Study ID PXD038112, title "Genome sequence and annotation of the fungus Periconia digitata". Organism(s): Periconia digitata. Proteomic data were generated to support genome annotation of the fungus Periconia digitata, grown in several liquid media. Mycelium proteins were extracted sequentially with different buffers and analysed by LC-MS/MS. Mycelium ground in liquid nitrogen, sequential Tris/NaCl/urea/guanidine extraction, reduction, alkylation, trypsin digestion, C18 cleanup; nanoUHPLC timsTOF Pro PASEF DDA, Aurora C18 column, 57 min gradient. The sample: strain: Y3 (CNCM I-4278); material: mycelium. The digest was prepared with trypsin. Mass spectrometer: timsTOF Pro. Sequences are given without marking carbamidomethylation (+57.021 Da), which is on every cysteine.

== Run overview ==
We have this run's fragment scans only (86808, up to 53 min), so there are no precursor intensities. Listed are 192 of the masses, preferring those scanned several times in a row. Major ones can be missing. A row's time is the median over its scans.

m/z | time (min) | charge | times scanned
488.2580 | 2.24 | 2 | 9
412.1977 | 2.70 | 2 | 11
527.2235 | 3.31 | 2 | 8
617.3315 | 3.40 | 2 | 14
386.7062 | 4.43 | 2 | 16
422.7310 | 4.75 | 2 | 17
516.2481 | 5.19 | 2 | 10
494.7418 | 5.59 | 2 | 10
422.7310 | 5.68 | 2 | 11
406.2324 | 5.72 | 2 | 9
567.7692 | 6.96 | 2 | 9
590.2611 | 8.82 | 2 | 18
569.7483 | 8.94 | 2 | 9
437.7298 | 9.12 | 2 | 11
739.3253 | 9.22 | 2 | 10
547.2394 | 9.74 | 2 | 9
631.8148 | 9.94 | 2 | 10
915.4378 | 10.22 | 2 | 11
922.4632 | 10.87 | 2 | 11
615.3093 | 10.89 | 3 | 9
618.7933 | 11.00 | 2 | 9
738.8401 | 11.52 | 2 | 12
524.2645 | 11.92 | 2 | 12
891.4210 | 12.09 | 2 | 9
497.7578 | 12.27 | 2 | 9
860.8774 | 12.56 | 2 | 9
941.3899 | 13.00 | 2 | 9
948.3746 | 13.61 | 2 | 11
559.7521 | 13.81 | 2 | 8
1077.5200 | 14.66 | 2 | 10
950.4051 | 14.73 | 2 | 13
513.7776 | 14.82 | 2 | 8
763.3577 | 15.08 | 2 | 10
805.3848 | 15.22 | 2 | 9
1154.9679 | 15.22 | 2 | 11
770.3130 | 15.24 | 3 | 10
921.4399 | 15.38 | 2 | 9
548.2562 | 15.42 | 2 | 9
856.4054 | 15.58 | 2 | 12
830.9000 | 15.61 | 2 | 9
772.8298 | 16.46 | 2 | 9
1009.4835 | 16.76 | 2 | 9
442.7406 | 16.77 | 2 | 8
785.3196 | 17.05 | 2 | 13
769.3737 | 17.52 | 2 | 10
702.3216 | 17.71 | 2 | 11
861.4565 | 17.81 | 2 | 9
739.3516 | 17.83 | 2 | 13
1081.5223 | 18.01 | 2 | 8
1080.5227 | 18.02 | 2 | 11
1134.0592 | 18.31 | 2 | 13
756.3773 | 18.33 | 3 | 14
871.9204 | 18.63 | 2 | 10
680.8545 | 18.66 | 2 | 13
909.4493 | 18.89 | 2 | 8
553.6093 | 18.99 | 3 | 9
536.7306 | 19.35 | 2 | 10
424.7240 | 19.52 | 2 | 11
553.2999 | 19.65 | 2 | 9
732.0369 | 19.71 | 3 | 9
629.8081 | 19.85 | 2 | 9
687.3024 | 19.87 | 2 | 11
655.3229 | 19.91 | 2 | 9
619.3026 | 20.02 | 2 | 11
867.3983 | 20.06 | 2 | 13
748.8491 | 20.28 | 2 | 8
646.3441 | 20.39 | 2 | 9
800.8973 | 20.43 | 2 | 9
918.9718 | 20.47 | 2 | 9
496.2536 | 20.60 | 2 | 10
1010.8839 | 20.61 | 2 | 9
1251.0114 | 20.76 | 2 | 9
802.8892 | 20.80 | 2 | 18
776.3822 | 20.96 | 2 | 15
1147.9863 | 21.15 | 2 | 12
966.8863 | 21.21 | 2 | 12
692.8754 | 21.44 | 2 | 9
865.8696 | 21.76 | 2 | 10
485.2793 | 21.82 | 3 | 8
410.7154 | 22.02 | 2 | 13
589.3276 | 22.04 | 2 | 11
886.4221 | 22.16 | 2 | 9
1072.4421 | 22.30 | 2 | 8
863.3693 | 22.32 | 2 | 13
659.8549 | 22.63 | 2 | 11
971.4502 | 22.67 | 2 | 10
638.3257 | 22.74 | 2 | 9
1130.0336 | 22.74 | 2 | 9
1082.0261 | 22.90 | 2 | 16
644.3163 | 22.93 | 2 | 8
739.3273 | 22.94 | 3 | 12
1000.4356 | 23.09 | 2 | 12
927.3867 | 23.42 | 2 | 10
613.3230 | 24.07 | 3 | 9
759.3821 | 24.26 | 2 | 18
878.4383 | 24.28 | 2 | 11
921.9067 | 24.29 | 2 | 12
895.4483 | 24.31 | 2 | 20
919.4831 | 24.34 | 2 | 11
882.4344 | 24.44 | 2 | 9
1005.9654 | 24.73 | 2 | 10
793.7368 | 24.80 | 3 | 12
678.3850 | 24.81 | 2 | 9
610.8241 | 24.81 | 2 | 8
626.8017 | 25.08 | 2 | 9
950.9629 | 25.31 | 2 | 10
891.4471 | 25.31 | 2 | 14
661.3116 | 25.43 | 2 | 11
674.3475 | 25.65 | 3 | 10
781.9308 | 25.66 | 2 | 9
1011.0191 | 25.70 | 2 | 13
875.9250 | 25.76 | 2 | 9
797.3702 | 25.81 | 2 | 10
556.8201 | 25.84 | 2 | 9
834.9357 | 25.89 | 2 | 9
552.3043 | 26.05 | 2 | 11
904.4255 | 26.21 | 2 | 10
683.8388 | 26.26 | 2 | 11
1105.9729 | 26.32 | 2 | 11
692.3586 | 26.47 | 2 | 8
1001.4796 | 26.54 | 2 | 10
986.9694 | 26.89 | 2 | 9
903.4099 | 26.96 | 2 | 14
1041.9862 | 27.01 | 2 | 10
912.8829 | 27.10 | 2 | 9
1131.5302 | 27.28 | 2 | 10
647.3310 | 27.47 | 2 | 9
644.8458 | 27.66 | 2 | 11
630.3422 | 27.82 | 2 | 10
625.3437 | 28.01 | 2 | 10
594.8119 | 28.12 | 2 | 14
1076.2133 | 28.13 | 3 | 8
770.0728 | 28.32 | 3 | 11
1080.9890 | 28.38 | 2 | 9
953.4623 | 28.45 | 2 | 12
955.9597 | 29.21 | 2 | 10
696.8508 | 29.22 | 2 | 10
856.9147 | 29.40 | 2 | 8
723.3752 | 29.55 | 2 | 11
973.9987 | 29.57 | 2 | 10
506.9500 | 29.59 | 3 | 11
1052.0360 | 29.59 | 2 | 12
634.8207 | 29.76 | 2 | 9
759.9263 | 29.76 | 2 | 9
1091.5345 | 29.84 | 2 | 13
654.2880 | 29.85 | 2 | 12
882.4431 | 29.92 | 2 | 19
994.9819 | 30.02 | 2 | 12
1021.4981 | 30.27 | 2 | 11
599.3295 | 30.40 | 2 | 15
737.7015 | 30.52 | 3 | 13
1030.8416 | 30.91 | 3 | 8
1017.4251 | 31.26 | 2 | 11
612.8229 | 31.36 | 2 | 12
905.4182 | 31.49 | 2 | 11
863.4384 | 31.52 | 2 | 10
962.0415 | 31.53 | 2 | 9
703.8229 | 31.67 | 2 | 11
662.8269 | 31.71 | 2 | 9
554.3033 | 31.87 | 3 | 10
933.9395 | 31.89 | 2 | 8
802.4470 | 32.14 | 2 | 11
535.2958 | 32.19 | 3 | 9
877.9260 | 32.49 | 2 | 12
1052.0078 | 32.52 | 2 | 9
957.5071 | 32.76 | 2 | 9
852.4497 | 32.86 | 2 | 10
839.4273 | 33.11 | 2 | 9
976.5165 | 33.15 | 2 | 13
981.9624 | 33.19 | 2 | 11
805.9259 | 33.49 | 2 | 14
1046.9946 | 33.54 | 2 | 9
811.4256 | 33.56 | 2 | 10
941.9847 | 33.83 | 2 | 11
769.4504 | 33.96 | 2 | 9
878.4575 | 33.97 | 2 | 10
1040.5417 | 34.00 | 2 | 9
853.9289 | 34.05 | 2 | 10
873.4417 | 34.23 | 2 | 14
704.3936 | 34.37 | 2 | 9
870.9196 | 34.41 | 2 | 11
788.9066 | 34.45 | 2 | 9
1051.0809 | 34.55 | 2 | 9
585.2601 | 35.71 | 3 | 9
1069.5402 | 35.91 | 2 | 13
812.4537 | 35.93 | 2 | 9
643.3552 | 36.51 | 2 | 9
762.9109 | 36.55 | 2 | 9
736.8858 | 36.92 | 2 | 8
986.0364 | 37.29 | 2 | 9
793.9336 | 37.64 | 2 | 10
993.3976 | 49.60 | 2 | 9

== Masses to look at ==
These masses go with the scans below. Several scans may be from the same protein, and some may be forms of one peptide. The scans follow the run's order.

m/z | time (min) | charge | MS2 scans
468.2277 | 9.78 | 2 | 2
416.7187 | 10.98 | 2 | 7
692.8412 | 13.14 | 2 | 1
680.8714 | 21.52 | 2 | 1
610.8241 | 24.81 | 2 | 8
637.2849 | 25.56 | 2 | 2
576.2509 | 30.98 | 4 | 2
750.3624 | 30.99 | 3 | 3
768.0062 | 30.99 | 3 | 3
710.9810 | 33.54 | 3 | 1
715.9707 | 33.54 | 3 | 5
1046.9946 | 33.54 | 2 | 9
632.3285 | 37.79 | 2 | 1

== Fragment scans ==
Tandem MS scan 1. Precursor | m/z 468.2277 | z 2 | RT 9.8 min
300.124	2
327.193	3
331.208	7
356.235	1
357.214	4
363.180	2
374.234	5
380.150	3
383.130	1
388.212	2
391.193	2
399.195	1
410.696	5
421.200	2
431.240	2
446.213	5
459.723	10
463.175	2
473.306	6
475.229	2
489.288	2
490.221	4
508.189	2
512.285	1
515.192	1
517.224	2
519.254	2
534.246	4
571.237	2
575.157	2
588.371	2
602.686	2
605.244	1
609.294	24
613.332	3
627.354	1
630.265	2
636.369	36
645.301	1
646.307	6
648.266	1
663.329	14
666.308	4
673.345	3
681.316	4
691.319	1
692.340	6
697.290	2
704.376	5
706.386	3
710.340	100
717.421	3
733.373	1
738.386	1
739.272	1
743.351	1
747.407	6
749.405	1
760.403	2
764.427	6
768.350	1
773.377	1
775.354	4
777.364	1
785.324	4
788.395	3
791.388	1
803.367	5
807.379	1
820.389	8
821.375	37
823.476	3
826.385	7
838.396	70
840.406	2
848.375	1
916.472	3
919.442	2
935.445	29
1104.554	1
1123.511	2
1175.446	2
Rank 1: PQTYDVGR (0.98)
Source protein: ATP synthase subunit d, mitochondrial (PDIGIT_LOCUS1398, A0A9W4XE41)
Fragment annotation: 331.208 [y3] | 410.696 [y7-H2O++] | 490.221 [b4] | 605.244 [b5] | 609.294 [y5] | 710.340 [y6] | 820.389 [y7-H2O] | 821.375 [y7-NH3] | 838.396 [y7] | 935.445 [precursor]

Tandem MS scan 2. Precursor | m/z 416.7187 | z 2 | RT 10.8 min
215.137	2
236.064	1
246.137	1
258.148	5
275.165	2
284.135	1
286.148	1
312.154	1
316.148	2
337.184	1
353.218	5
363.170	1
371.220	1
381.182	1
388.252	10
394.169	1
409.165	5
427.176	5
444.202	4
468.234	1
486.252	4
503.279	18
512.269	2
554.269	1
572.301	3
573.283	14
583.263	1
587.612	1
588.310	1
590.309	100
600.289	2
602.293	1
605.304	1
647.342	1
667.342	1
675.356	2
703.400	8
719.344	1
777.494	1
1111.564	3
Rank 1: ELSDLQK (0.95)
Source protein: ATP synthase subunit d, mitochondrial (PDIGIT_LOCUS1398, A0A9W4XE41)
Fragment annotation: 215.137 [a2] | 258.148 [y2-NH3] | 312.154 [b3-H2O] | 316.148 [int. LSD] | 388.252 [y3] | 427.176 [b4-H2O] | 486.252 [y4-NH3] | 503.279 [y4] | 572.301 [y5-H2O] | 573.283 [y5-NH3] | 590.309 [y5] | 703.400 [y6]

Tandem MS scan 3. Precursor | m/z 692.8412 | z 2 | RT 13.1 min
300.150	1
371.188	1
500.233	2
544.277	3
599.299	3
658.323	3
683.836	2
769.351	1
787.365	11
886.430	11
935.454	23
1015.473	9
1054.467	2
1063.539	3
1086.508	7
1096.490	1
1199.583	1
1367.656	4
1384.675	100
Rank 1: SSFKPQTYDVGR (0.80); alternatively another sequence or form (0.20)
Source protein: ATP synthase subunit d, mitochondrial (PDIGIT_LOCUS1398, A0A9W4XE41), if the peptide is right
Fragment annotation: 658.323 [b6-NH3] | 683.836 [precursor-H2O++] | 935.454 [y8] | 1054.467 [b9] | 1063.539 [y9]

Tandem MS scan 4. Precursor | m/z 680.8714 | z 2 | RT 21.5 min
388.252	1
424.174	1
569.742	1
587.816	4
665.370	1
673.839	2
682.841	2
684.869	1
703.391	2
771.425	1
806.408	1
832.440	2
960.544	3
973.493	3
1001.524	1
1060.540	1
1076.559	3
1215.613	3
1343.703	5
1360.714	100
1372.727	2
Rank 1: SVVDKELSDLQK (0.90)
Source protein: ATP synthase subunit d, mitochondrial (PDIGIT_LOCUS1398, A0A9W4XE41)
Fragment annotation: 388.252 [y3] | 587.816 [y10++] | 703.391 [y6] | 771.425 [b7] | 832.440 [y7] | 960.544 [y8] | 973.493 [b9]

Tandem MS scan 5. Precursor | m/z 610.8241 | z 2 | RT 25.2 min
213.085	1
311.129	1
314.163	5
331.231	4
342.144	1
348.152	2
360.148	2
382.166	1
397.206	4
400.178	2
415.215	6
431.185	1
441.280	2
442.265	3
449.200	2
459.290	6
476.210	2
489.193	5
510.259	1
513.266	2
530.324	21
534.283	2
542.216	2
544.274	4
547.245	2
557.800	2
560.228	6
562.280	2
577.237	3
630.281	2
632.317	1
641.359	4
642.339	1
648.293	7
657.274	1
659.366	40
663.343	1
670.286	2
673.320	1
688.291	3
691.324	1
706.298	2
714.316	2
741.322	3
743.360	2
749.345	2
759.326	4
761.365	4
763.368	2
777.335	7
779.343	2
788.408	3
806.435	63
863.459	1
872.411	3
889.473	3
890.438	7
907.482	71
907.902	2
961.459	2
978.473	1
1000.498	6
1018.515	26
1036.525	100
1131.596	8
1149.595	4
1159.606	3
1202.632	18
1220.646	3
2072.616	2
Rank 1: AIETFEAQALK (0.99)
Source protein: ATP synthase subunit d, mitochondrial (PDIGIT_LOCUS1398, A0A9W4XE41)
Fragment annotation: 314.163 [b3] | 331.231 [y3] | 348.152 [int. FEA] | 397.206 [b4-H2O] | 400.178 [int. EAQA] | 415.215 [b4] | 441.280 [y4-H2O] | 442.265 [y4-NH3] | 449.200 [int. TFEA] | 459.290 [y4] | 476.210 [int. FEAQ] | 510.259 [y9-NH3++] | 530.324 [y5] | 544.274 [b5-H2O] | 562.280 [b5] | 641.359 [y6-H2O] | 642.339 [y6-NH3] | 659.366 [y6] | 673.320 [b6-H2O] | 691.324 [b6] | 806.435 [y7] | 872.411 [b8-H2O] | 889.473 [y8-H2O] | 907.482 [y8] | 961.459 [b9] | 1018.515 [y9-H2O] | 1036.525 [y9] | 1131.596 [y10-H2O] | 1149.595 [y10] | 1220.646 [precursor]

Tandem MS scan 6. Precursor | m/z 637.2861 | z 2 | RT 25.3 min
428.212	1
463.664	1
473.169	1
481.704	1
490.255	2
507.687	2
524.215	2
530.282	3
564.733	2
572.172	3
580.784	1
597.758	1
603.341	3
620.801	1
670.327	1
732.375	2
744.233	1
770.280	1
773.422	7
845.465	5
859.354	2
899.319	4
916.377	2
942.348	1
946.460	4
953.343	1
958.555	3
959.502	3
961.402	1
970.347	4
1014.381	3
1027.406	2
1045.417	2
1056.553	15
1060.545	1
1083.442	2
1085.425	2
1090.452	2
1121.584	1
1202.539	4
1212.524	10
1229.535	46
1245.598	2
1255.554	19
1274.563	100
Rank 1: AIETFEAQALK plus an iron(III) ion in place of three protons (+52.911 Da), site not determined (0.30); alternatively another sequence or form (0.70)
Source protein: ATP synthase subunit d, mitochondrial (PDIGIT_LOCUS1398, A0A9W4XE41), if the peptide is right
Fragment annotation: 744.233 [b6] | 859.354 [y7] | 1014.381 [b9] | 1202.539 [y10]

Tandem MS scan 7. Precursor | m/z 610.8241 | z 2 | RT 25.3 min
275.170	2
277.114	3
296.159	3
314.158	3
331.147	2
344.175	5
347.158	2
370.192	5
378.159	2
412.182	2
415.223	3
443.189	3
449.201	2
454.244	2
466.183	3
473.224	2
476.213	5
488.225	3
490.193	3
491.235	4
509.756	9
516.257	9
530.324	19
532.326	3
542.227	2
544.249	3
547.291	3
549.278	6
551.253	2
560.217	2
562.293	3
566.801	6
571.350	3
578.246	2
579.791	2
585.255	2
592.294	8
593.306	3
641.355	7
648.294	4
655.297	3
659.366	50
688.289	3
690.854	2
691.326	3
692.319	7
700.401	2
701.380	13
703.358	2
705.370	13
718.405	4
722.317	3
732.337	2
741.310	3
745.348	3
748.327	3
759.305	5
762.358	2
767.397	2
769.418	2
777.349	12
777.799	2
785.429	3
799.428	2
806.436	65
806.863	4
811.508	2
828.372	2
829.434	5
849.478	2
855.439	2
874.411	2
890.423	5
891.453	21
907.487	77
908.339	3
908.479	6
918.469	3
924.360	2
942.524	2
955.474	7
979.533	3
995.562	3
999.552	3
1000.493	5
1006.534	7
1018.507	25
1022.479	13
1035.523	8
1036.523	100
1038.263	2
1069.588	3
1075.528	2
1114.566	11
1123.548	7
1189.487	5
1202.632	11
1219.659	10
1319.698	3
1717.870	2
Same precursor as scan 5 and at about the same time. The peaks in common include scan 5's b4, b5, b6, y5, y6, y7, y8 and y9.
Rank 1: AIETFEAQALK (0.99)
Source protein: ATP synthase subunit d, mitochondrial (PDIGIT_LOCUS1398, A0A9W4XE41)
Fragment annotation: 277.114 [int. FE] | 296.159 [b3-H2O] | 415.223 [b4] | 449.201 [int. TFEA] | 454.244 [y8++] | 476.213 [int. FEAQ] | 509.756 [y9-H2O++] | 530.324 [y5] | 562.293 [b5] | 566.801 [y10-NH3++] | 641.355 [y6-H2O] | 659.366 [y6] | 691.326 [b6] | 762.358 [b7] | 806.436 [y7] | 890.423 [b8] | 907.487 [y8] | 1018.507 [y9-H2O] | 1036.523 [y9]

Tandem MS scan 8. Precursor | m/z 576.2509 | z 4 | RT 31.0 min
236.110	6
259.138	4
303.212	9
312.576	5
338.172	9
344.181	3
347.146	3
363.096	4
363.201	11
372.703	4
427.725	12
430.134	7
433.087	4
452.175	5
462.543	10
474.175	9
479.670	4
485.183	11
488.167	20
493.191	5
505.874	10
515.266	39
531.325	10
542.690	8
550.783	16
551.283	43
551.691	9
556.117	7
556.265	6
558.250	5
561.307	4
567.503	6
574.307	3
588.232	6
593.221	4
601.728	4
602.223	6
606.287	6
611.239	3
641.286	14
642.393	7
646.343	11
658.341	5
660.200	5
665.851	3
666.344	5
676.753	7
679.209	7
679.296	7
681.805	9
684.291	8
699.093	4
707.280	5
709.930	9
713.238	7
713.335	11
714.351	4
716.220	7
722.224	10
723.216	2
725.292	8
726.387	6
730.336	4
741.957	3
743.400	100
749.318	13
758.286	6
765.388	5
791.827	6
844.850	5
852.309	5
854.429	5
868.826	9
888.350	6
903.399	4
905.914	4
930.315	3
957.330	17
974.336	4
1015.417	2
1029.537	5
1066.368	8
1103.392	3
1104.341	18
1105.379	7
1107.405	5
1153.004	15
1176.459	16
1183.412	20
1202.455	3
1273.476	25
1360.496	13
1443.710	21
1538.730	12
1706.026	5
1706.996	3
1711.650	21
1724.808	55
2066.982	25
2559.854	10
Rank 1: SFEELTVDEVASAQPDIDKR plus an iron(III) ion in place of three protons (+52.911 Da), site not determined (0.90)
Source protein: ATP synthase subunit d, mitochondrial (PDIGIT_LOCUS1398, A0A9W4XE41)
Fragment annotation: 303.212 [y2] | 344.181 [int. ELT] | 363.201 [y6-H2O++] | 427.725 [y7-NH3++] | 493.191 [b4] | 515.266 [y9++] | 531.325 [y4] | 550.783 [y10++] | 606.287 [b5] | 646.343 [y5] | 726.387 [y6-NH3] | 743.400 [y6] | 854.429 [y7-NH3] | 974.336 [b8] | 1029.537 [y9] | 1103.392 [b9] | 1202.455 [b10] | 1273.476 [b11] | 1360.496 [b12]

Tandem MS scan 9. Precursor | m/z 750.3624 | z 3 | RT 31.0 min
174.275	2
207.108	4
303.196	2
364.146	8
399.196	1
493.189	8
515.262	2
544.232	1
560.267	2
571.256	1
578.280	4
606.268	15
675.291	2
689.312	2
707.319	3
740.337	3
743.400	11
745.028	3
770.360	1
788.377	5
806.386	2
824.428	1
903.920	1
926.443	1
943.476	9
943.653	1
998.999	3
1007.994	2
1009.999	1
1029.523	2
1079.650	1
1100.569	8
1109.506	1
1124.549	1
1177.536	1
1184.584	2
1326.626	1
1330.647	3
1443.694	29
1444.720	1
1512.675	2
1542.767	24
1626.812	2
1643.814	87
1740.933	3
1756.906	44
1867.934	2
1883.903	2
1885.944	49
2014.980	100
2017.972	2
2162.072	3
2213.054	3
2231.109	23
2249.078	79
Against scan 8, the neutral mass is about 52.91 Da lighter. Recurring here: scan 8's b4, y6, y9 and y9++.
Rank 1: SFEELTVDEVASAQPDIDKR (0.99)
Source protein: ATP synthase subunit d, mitochondrial (PDIGIT_LOCUS1398, A0A9W4XE41)
Fragment annotation: 207.108 [a2] | 364.146 [b3] | 493.189 [b4] | 515.262 [y9++] | 578.280 [a5] | 606.268 [b5] | 689.312 [b6-H2O] | 707.319 [b6] | 743.400 [y6] | 788.377 [b7-H2O] | 806.386 [b7] | 943.476 [y17++] | 998.999 [y18-H2O++] | 1007.994 [y18++] | 1029.523 [y9] | 1100.569 [y10] | 1443.694 [y13] | 1542.767 [y14] | 1626.812 [y15-NH3] | 1643.814 [y15] | 1756.906 [y16] | 1867.934 [y17-H2O] | 1885.944 [y17] | 2014.980 [y18] | 2162.072 [y19] | 2249.078 [precursor]

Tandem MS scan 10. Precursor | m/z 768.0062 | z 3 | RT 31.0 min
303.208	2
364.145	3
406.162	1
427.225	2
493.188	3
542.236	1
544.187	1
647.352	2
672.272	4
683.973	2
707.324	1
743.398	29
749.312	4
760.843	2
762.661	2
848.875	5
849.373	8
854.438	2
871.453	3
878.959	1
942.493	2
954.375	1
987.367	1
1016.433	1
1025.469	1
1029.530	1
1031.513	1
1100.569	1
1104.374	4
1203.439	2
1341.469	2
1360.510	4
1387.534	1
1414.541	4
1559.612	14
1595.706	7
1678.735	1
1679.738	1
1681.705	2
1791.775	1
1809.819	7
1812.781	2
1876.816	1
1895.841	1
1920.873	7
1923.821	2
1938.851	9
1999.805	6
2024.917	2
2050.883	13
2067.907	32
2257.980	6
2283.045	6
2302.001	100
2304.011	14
The same neutral mass as scan 8, at another charge and at about the same time. Shared peaks include scan 8's b4, b12, y2, y6 and y9.
Rank 1: SFEELTVDEVASAQPDIDKR and an iron(III) ion in place of three protons (+52.911 Da), position not fixed by the fragments (0.90)
Source protein: ATP synthase subunit d, mitochondrial (PDIGIT_LOCUS1398, A0A9W4XE41)
Fragment annotation: 303.208 [y2] | 364.145 [b3] | 406.162 [int. FEE] | 427.225 [y7-H2O++] | 493.188 [b4] | 707.324 [b6] | 743.398 [y6] | 848.875 [y15++] | 849.373 [y15++ isotope] | 854.438 [y7-NH3] | 871.453 [y7] | 942.493 [y8] | 1025.469 [y18-H2O++] | 1029.530 [y9] | 1100.569 [y10] | 1360.510 [b12] | 1559.612 [b14] | 1595.706 [y14] | 1678.735 [y15-H2O] | 1679.738 [y15-NH3] | 1791.775 [y16-H2O] | 1809.819 [y16] | 1920.873 [y17-H2O] | 1938.851 [y17] | 1999.805 [b18] | 2050.883 [y18-NH3] | 2067.907 [y18] | 2302.001 [precursor]

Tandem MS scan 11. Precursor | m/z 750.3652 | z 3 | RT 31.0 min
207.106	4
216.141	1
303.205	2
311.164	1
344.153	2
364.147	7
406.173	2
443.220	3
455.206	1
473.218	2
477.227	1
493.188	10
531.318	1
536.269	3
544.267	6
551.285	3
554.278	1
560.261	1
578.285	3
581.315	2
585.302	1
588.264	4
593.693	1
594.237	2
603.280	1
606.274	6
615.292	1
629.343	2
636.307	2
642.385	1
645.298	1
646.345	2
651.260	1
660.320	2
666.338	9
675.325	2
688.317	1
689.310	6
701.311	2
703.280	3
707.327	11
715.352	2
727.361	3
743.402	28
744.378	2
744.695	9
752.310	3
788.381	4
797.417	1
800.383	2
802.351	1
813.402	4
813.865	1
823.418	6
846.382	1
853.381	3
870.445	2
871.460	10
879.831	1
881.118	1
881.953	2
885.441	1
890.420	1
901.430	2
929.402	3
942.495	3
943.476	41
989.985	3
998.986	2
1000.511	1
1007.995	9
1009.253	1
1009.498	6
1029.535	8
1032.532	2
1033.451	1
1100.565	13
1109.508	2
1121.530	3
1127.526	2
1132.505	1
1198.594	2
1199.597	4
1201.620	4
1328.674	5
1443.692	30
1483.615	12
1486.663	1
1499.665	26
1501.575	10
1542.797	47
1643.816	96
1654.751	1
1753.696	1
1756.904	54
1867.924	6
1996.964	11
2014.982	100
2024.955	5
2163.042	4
The same precursor as scan 9 and at about the same time. Shared peaks include scan 9's y9, y10, y13, y15, y16, y17++, y18 and y18++.
Rank 1: SFEELTVDEVASAQPDIDKR (0.99)
Source protein: ATP synthase subunit d, mitochondrial (PDIGIT_LOCUS1398, A0A9W4XE41)
Fragment annotation: 364.147 [b3] | 493.188 [b4] | 531.318 [y4] | 588.264 [b5-H2O] | 606.274 [b5] | 646.345 [y5] | 689.310 [b6-H2O] | 707.327 [b6] | 743.402 [y6] | 744.695 [precursor-NH3+++] | 788.381 [b7-H2O] | 813.402 [y15-H2O++] | 870.445 [y16-NH3++] | 871.460 [y7] | 942.495 [y8] | 943.476 [y17++] | 998.986 [y18-H2O++] | 1007.995 [y18++] | 1029.535 [y9] | 1100.565 [y10] | 1328.674 [y12] | 1443.692 [y13] | 1643.816 [y15] | 1756.904 [y16] | 1867.924 [y17-H2O] | 1996.964 [y18-H2O] | 2014.982 [y18]

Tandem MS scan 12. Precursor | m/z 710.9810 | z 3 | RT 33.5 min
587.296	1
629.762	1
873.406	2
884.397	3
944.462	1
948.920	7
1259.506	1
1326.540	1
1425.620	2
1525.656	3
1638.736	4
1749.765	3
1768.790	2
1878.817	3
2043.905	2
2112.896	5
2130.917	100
Rank 1: SFEELTVDEVASAQPDIDK and a calcium ion in place of two protons (+37.947 Da), position not fixed by the fragments (0.40); alternatively another sequence or form (0.60)
Source protein: ATP synthase subunit d, mitochondrial (PDIGIT_LOCUS1398, A0A9W4XE41), if the peptide is right
Fragment annotation: 587.296 [y5] | 884.397 [y16++] | 944.462 [y9] | 948.920 [y17++] | 1525.656 [y14] | 1638.736 [y15] | 1749.765 [y16-H2O] | 1878.817 [y17-H2O] | 2043.905 [y18] | 2130.917 [precursor]

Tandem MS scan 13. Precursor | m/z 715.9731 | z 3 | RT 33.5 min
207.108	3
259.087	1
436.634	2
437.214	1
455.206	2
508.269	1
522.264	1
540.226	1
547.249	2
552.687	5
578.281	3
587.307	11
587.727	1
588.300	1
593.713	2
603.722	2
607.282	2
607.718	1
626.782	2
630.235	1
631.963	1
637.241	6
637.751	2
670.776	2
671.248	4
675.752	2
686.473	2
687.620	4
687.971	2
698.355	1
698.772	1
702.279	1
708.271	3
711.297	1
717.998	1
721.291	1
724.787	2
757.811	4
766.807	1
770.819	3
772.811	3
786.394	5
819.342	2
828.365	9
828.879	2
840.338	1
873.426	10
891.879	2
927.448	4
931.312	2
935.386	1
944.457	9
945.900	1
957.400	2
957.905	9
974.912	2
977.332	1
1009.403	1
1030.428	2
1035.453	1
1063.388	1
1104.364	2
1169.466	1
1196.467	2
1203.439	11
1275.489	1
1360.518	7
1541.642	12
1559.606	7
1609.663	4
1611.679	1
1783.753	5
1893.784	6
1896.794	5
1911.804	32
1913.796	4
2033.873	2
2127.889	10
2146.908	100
Rank 1: SFEELTVDEVASAQPDIDK with an iron(III) ion in place of three protons (+52.911 Da) (unlocalised) (0.40); alternatively another sequence or form (0.60)
Source protein: ATP synthase subunit d, mitochondrial (PDIGIT_LOCUS1398, A0A9W4XE41), if the peptide is right
Fragment annotation: 207.108 [a2] | 437.214 [y8++] | 522.264 [y10++] | 578.281 [y11-NH3++] | 587.307 [y5] | 711.297 [y13-H2O++] | 770.819 [y14++] | 786.394 [y7] | 873.426 [y8] | 891.879 [y16++] | 927.448 [y9-NH3] | 944.457 [y9] | 1360.518 [b12] | 1559.606 [b14] | 1893.784 [y17-H2O] | 1911.804 [y17]

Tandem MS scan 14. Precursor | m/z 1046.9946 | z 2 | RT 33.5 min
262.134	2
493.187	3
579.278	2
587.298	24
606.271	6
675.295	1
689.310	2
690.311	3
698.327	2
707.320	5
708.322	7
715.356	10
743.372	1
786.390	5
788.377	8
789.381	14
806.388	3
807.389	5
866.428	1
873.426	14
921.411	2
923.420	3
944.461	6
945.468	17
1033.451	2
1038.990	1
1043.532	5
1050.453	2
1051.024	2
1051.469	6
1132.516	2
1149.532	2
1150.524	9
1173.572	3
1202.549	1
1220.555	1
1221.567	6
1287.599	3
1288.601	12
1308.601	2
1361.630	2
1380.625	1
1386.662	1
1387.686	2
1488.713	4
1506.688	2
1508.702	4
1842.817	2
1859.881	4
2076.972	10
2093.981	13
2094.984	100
Compared with scan 9, the neutral mass is about 156.09 Da lighter. The peaks in common include scan 9's b4, b5, b6 and b7. Moved by the same mass: scan 9's y6 to 587.298 (y5 here), y9 to 873.426 (y8 here), y10 to 944.461 (y9 here), y13 to 1287.599 (y12 here), y14 to 1386.662 (y13 here).
Rank 1: SFEELTVDEVASAQPDIDK (0.99)
Source protein: ATP synthase subunit d, mitochondrial (PDIGIT_LOCUS1398, A0A9W4XE41)
Fragment annotation: 262.134 [y2] | 493.187 [b4] | 587.298 [y5] | 606.271 [b5] | 689.310 [b6-H2O] | 698.327 [y6-NH3] | 707.320 [b6] | 715.356 [y6] | 786.390 [y7] | 788.377 [b7-H2O] | 806.388 [b7] | 873.426 [y8] | 921.411 [b8] | 944.461 [y9] | 1043.532 [y10] | 1050.453 [b9] | 1149.532 [b10] | 1202.549 [b11-H2O] | 1220.555 [b11] | 1287.599 [y12] | 1386.662 [y13] | 1506.688 [b14]

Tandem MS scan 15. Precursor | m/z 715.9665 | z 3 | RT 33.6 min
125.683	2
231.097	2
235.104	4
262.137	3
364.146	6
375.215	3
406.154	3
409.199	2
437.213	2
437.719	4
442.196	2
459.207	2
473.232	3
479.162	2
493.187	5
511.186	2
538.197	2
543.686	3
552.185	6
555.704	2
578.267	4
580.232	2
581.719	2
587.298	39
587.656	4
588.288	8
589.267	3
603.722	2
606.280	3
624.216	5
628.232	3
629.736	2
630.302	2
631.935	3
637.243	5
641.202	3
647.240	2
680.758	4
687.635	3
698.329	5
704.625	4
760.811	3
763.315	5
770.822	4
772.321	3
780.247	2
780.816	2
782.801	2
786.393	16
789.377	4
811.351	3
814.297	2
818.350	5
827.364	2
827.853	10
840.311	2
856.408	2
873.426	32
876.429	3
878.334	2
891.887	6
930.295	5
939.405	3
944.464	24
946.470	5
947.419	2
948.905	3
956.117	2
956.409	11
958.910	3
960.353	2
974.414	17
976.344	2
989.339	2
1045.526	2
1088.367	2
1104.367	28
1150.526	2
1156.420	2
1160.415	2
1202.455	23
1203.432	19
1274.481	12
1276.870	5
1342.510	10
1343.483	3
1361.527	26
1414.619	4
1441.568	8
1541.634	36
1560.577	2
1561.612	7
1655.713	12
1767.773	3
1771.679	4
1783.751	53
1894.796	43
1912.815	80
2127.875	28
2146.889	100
Against scan 14, the neutral mass is about 52.90 Da heavier. Recurring here: that scan's b4, b5, y2, y5, y7, y8 and y9. Moved by the same mass: that scan's b10 to 1202.455.
Rank 1: SFEELTVDEVASAQPDIDK + an iron(III) ion in place of three protons (+52.911 Da) (site open) (0.90)
Source protein: ATP synthase subunit d, mitochondrial (PDIGIT_LOCUS1398, A0A9W4XE41)
Fragment annotation: 235.104 [b2] | 262.137 [y2] | 364.146 [b3] | 375.215 [y3] | 437.213 [y8++] | 473.232 [y4-NH3] | 493.187 [b4] | 578.267 [y11-NH3++] | 587.298 [y5] | 606.280 [b5] | 698.329 [y6-NH3] | 770.822 [y14++] | 786.393 [y7] | 818.350 [y15-H2O++] | 827.364 [y15++] | 856.408 [y8-NH3] | 873.426 [y8] | 891.887 [y16++] | 944.464 [y9] | 956.409 [y17++] | 1202.455 [b10] | 1342.510 [b12-H2O] | 1771.679 [b16] | 1894.796 [y17-NH3]

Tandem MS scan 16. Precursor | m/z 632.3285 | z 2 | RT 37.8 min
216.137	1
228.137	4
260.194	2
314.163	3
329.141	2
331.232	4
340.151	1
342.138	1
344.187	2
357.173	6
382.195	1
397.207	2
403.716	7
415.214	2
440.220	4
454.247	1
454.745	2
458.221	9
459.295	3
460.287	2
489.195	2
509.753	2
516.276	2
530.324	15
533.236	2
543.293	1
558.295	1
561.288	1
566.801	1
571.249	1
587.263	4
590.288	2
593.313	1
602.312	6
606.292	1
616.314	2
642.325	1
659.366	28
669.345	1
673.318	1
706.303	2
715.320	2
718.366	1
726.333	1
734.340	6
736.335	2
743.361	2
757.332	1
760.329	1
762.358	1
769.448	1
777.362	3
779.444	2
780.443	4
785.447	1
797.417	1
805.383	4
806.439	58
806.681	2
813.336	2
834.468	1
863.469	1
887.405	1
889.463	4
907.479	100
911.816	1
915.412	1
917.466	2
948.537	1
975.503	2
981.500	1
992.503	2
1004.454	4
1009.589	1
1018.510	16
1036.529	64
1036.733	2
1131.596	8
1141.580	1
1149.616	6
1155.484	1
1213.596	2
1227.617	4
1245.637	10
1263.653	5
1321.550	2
Against scan 5, the neutral mass is about 43.01 Da heavier. The peaks in common include scan 5's y3, y4, y5, y6, y7, y8, y9 and y10. Moved by the same mass: scan 5's b3 to 357.173, b4 to 458.221, b6 to 734.340, b9 to 1004.454.
Rank 1: (carb)-AIETFEAQALK (0.85); alternatively another sequence or form (0.15)
Source protein: ATP synthase subunit d, mitochondrial (PDIGIT_LOCUS1398, A0A9W4XE41)
Fragment annotation: 228.137 [b2] | 260.194 [y2] | 329.141 [int. EAQ] | 331.232 [y3] | 357.173 [b3] | 403.716 [y7++] | 440.220 [b4-H2O] | 454.247 [y8++] | 458.221 [b4] | 459.295 [y4] | 509.753 [y9-H2O++] | 530.324 [y5] | 566.801 [y10-NH3++] | 659.366 [y6] | 734.340 [b6] | 805.383 [b7] | 806.439 [y7] | 889.463 [y8-H2O] | 907.479 [y8] | 915.412 [b8-H2O] | 1004.454 [b9] | 1018.510 [y9-H2O] | 1036.529 [y9] | 1131.596 [y10-H2O] | 1149.616 [y10] | 1263.653 [precursor]

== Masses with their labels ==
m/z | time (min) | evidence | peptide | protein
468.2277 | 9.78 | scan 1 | PQTYDVGR | ATP synthase subunit d, mitochondrial (A0A9W4XE41)
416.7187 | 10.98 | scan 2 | ELSDLQK | ATP synthase subunit d, mitochondrial (A0A9W4XE41)
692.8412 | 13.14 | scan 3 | SSFKPQTYDVGR (uncertain) | ATP synthase subunit d, mitochondrial (A0A9W4XE41), if the peptide is right
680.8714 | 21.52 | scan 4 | SVVDKELSDLQK | ATP synthase subunit d, mitochondrial (A0A9W4XE41)
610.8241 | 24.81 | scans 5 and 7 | AIETFEAQALK | ATP synthase subunit d, mitochondrial (A0A9W4XE41)
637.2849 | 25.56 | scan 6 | AIETFEAQALK with an iron(III) ion in place of three protons (+52.911 Da) (unlocalised) (only a guess) | ATP synthase subunit d, mitochondrial (A0A9W4XE41), if the peptide is right
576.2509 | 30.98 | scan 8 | SFEELTVDEVASAQPDIDKR and an iron(III) ion in place of three protons (+52.911 Da), position not fixed by the fragments | ATP synthase subunit d, mitochondrial (A0A9W4XE41)
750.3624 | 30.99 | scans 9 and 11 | SFEELTVDEVASAQPDIDKR | ATP synthase subunit d, mitochondrial (A0A9W4XE41)
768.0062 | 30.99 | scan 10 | SFEELTVDEVASAQPDIDKR, carrying an iron(III) ion in place of three protons (+52.911 Da) at an undetermined site | ATP synthase subunit d, mitochondrial (A0A9W4XE41)
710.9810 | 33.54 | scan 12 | SFEELTVDEVASAQPDIDK with a calcium ion in place of two protons (+37.947 Da) (unlocalised) (only a guess) | ATP synthase subunit d, mitochondrial (A0A9W4XE41), if the peptide is right
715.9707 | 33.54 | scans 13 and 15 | SFEELTVDEVASAQPDIDK, carrying an iron(III) ion in place of three protons (+52.911 Da) at an undetermined site | ATP synthase subunit d, mitochondrial (A0A9W4XE41)
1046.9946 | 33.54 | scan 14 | SFEELTVDEVASAQPDIDK | ATP synthase subunit d, mitochondrial (A0A9W4XE41)
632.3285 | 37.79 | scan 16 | (carb)-AIETFEAQALK | ATP synthase subunit d, mitochondrial (A0A9W4XE41)

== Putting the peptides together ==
- Scans 1, 2, 4, 5, 7, 8, 9, 10, 11, 14, 15 and 16: 6 peptides of ATP synthase subunit d, mitochondrial (PDIGIT_LOCUS1398, A0A9W4XE41). These scans cover residues 81-88, 92-102, 109-120 and 130-149 of its 174 residues. Scans 3, 6, 12 and 13 may belong here too.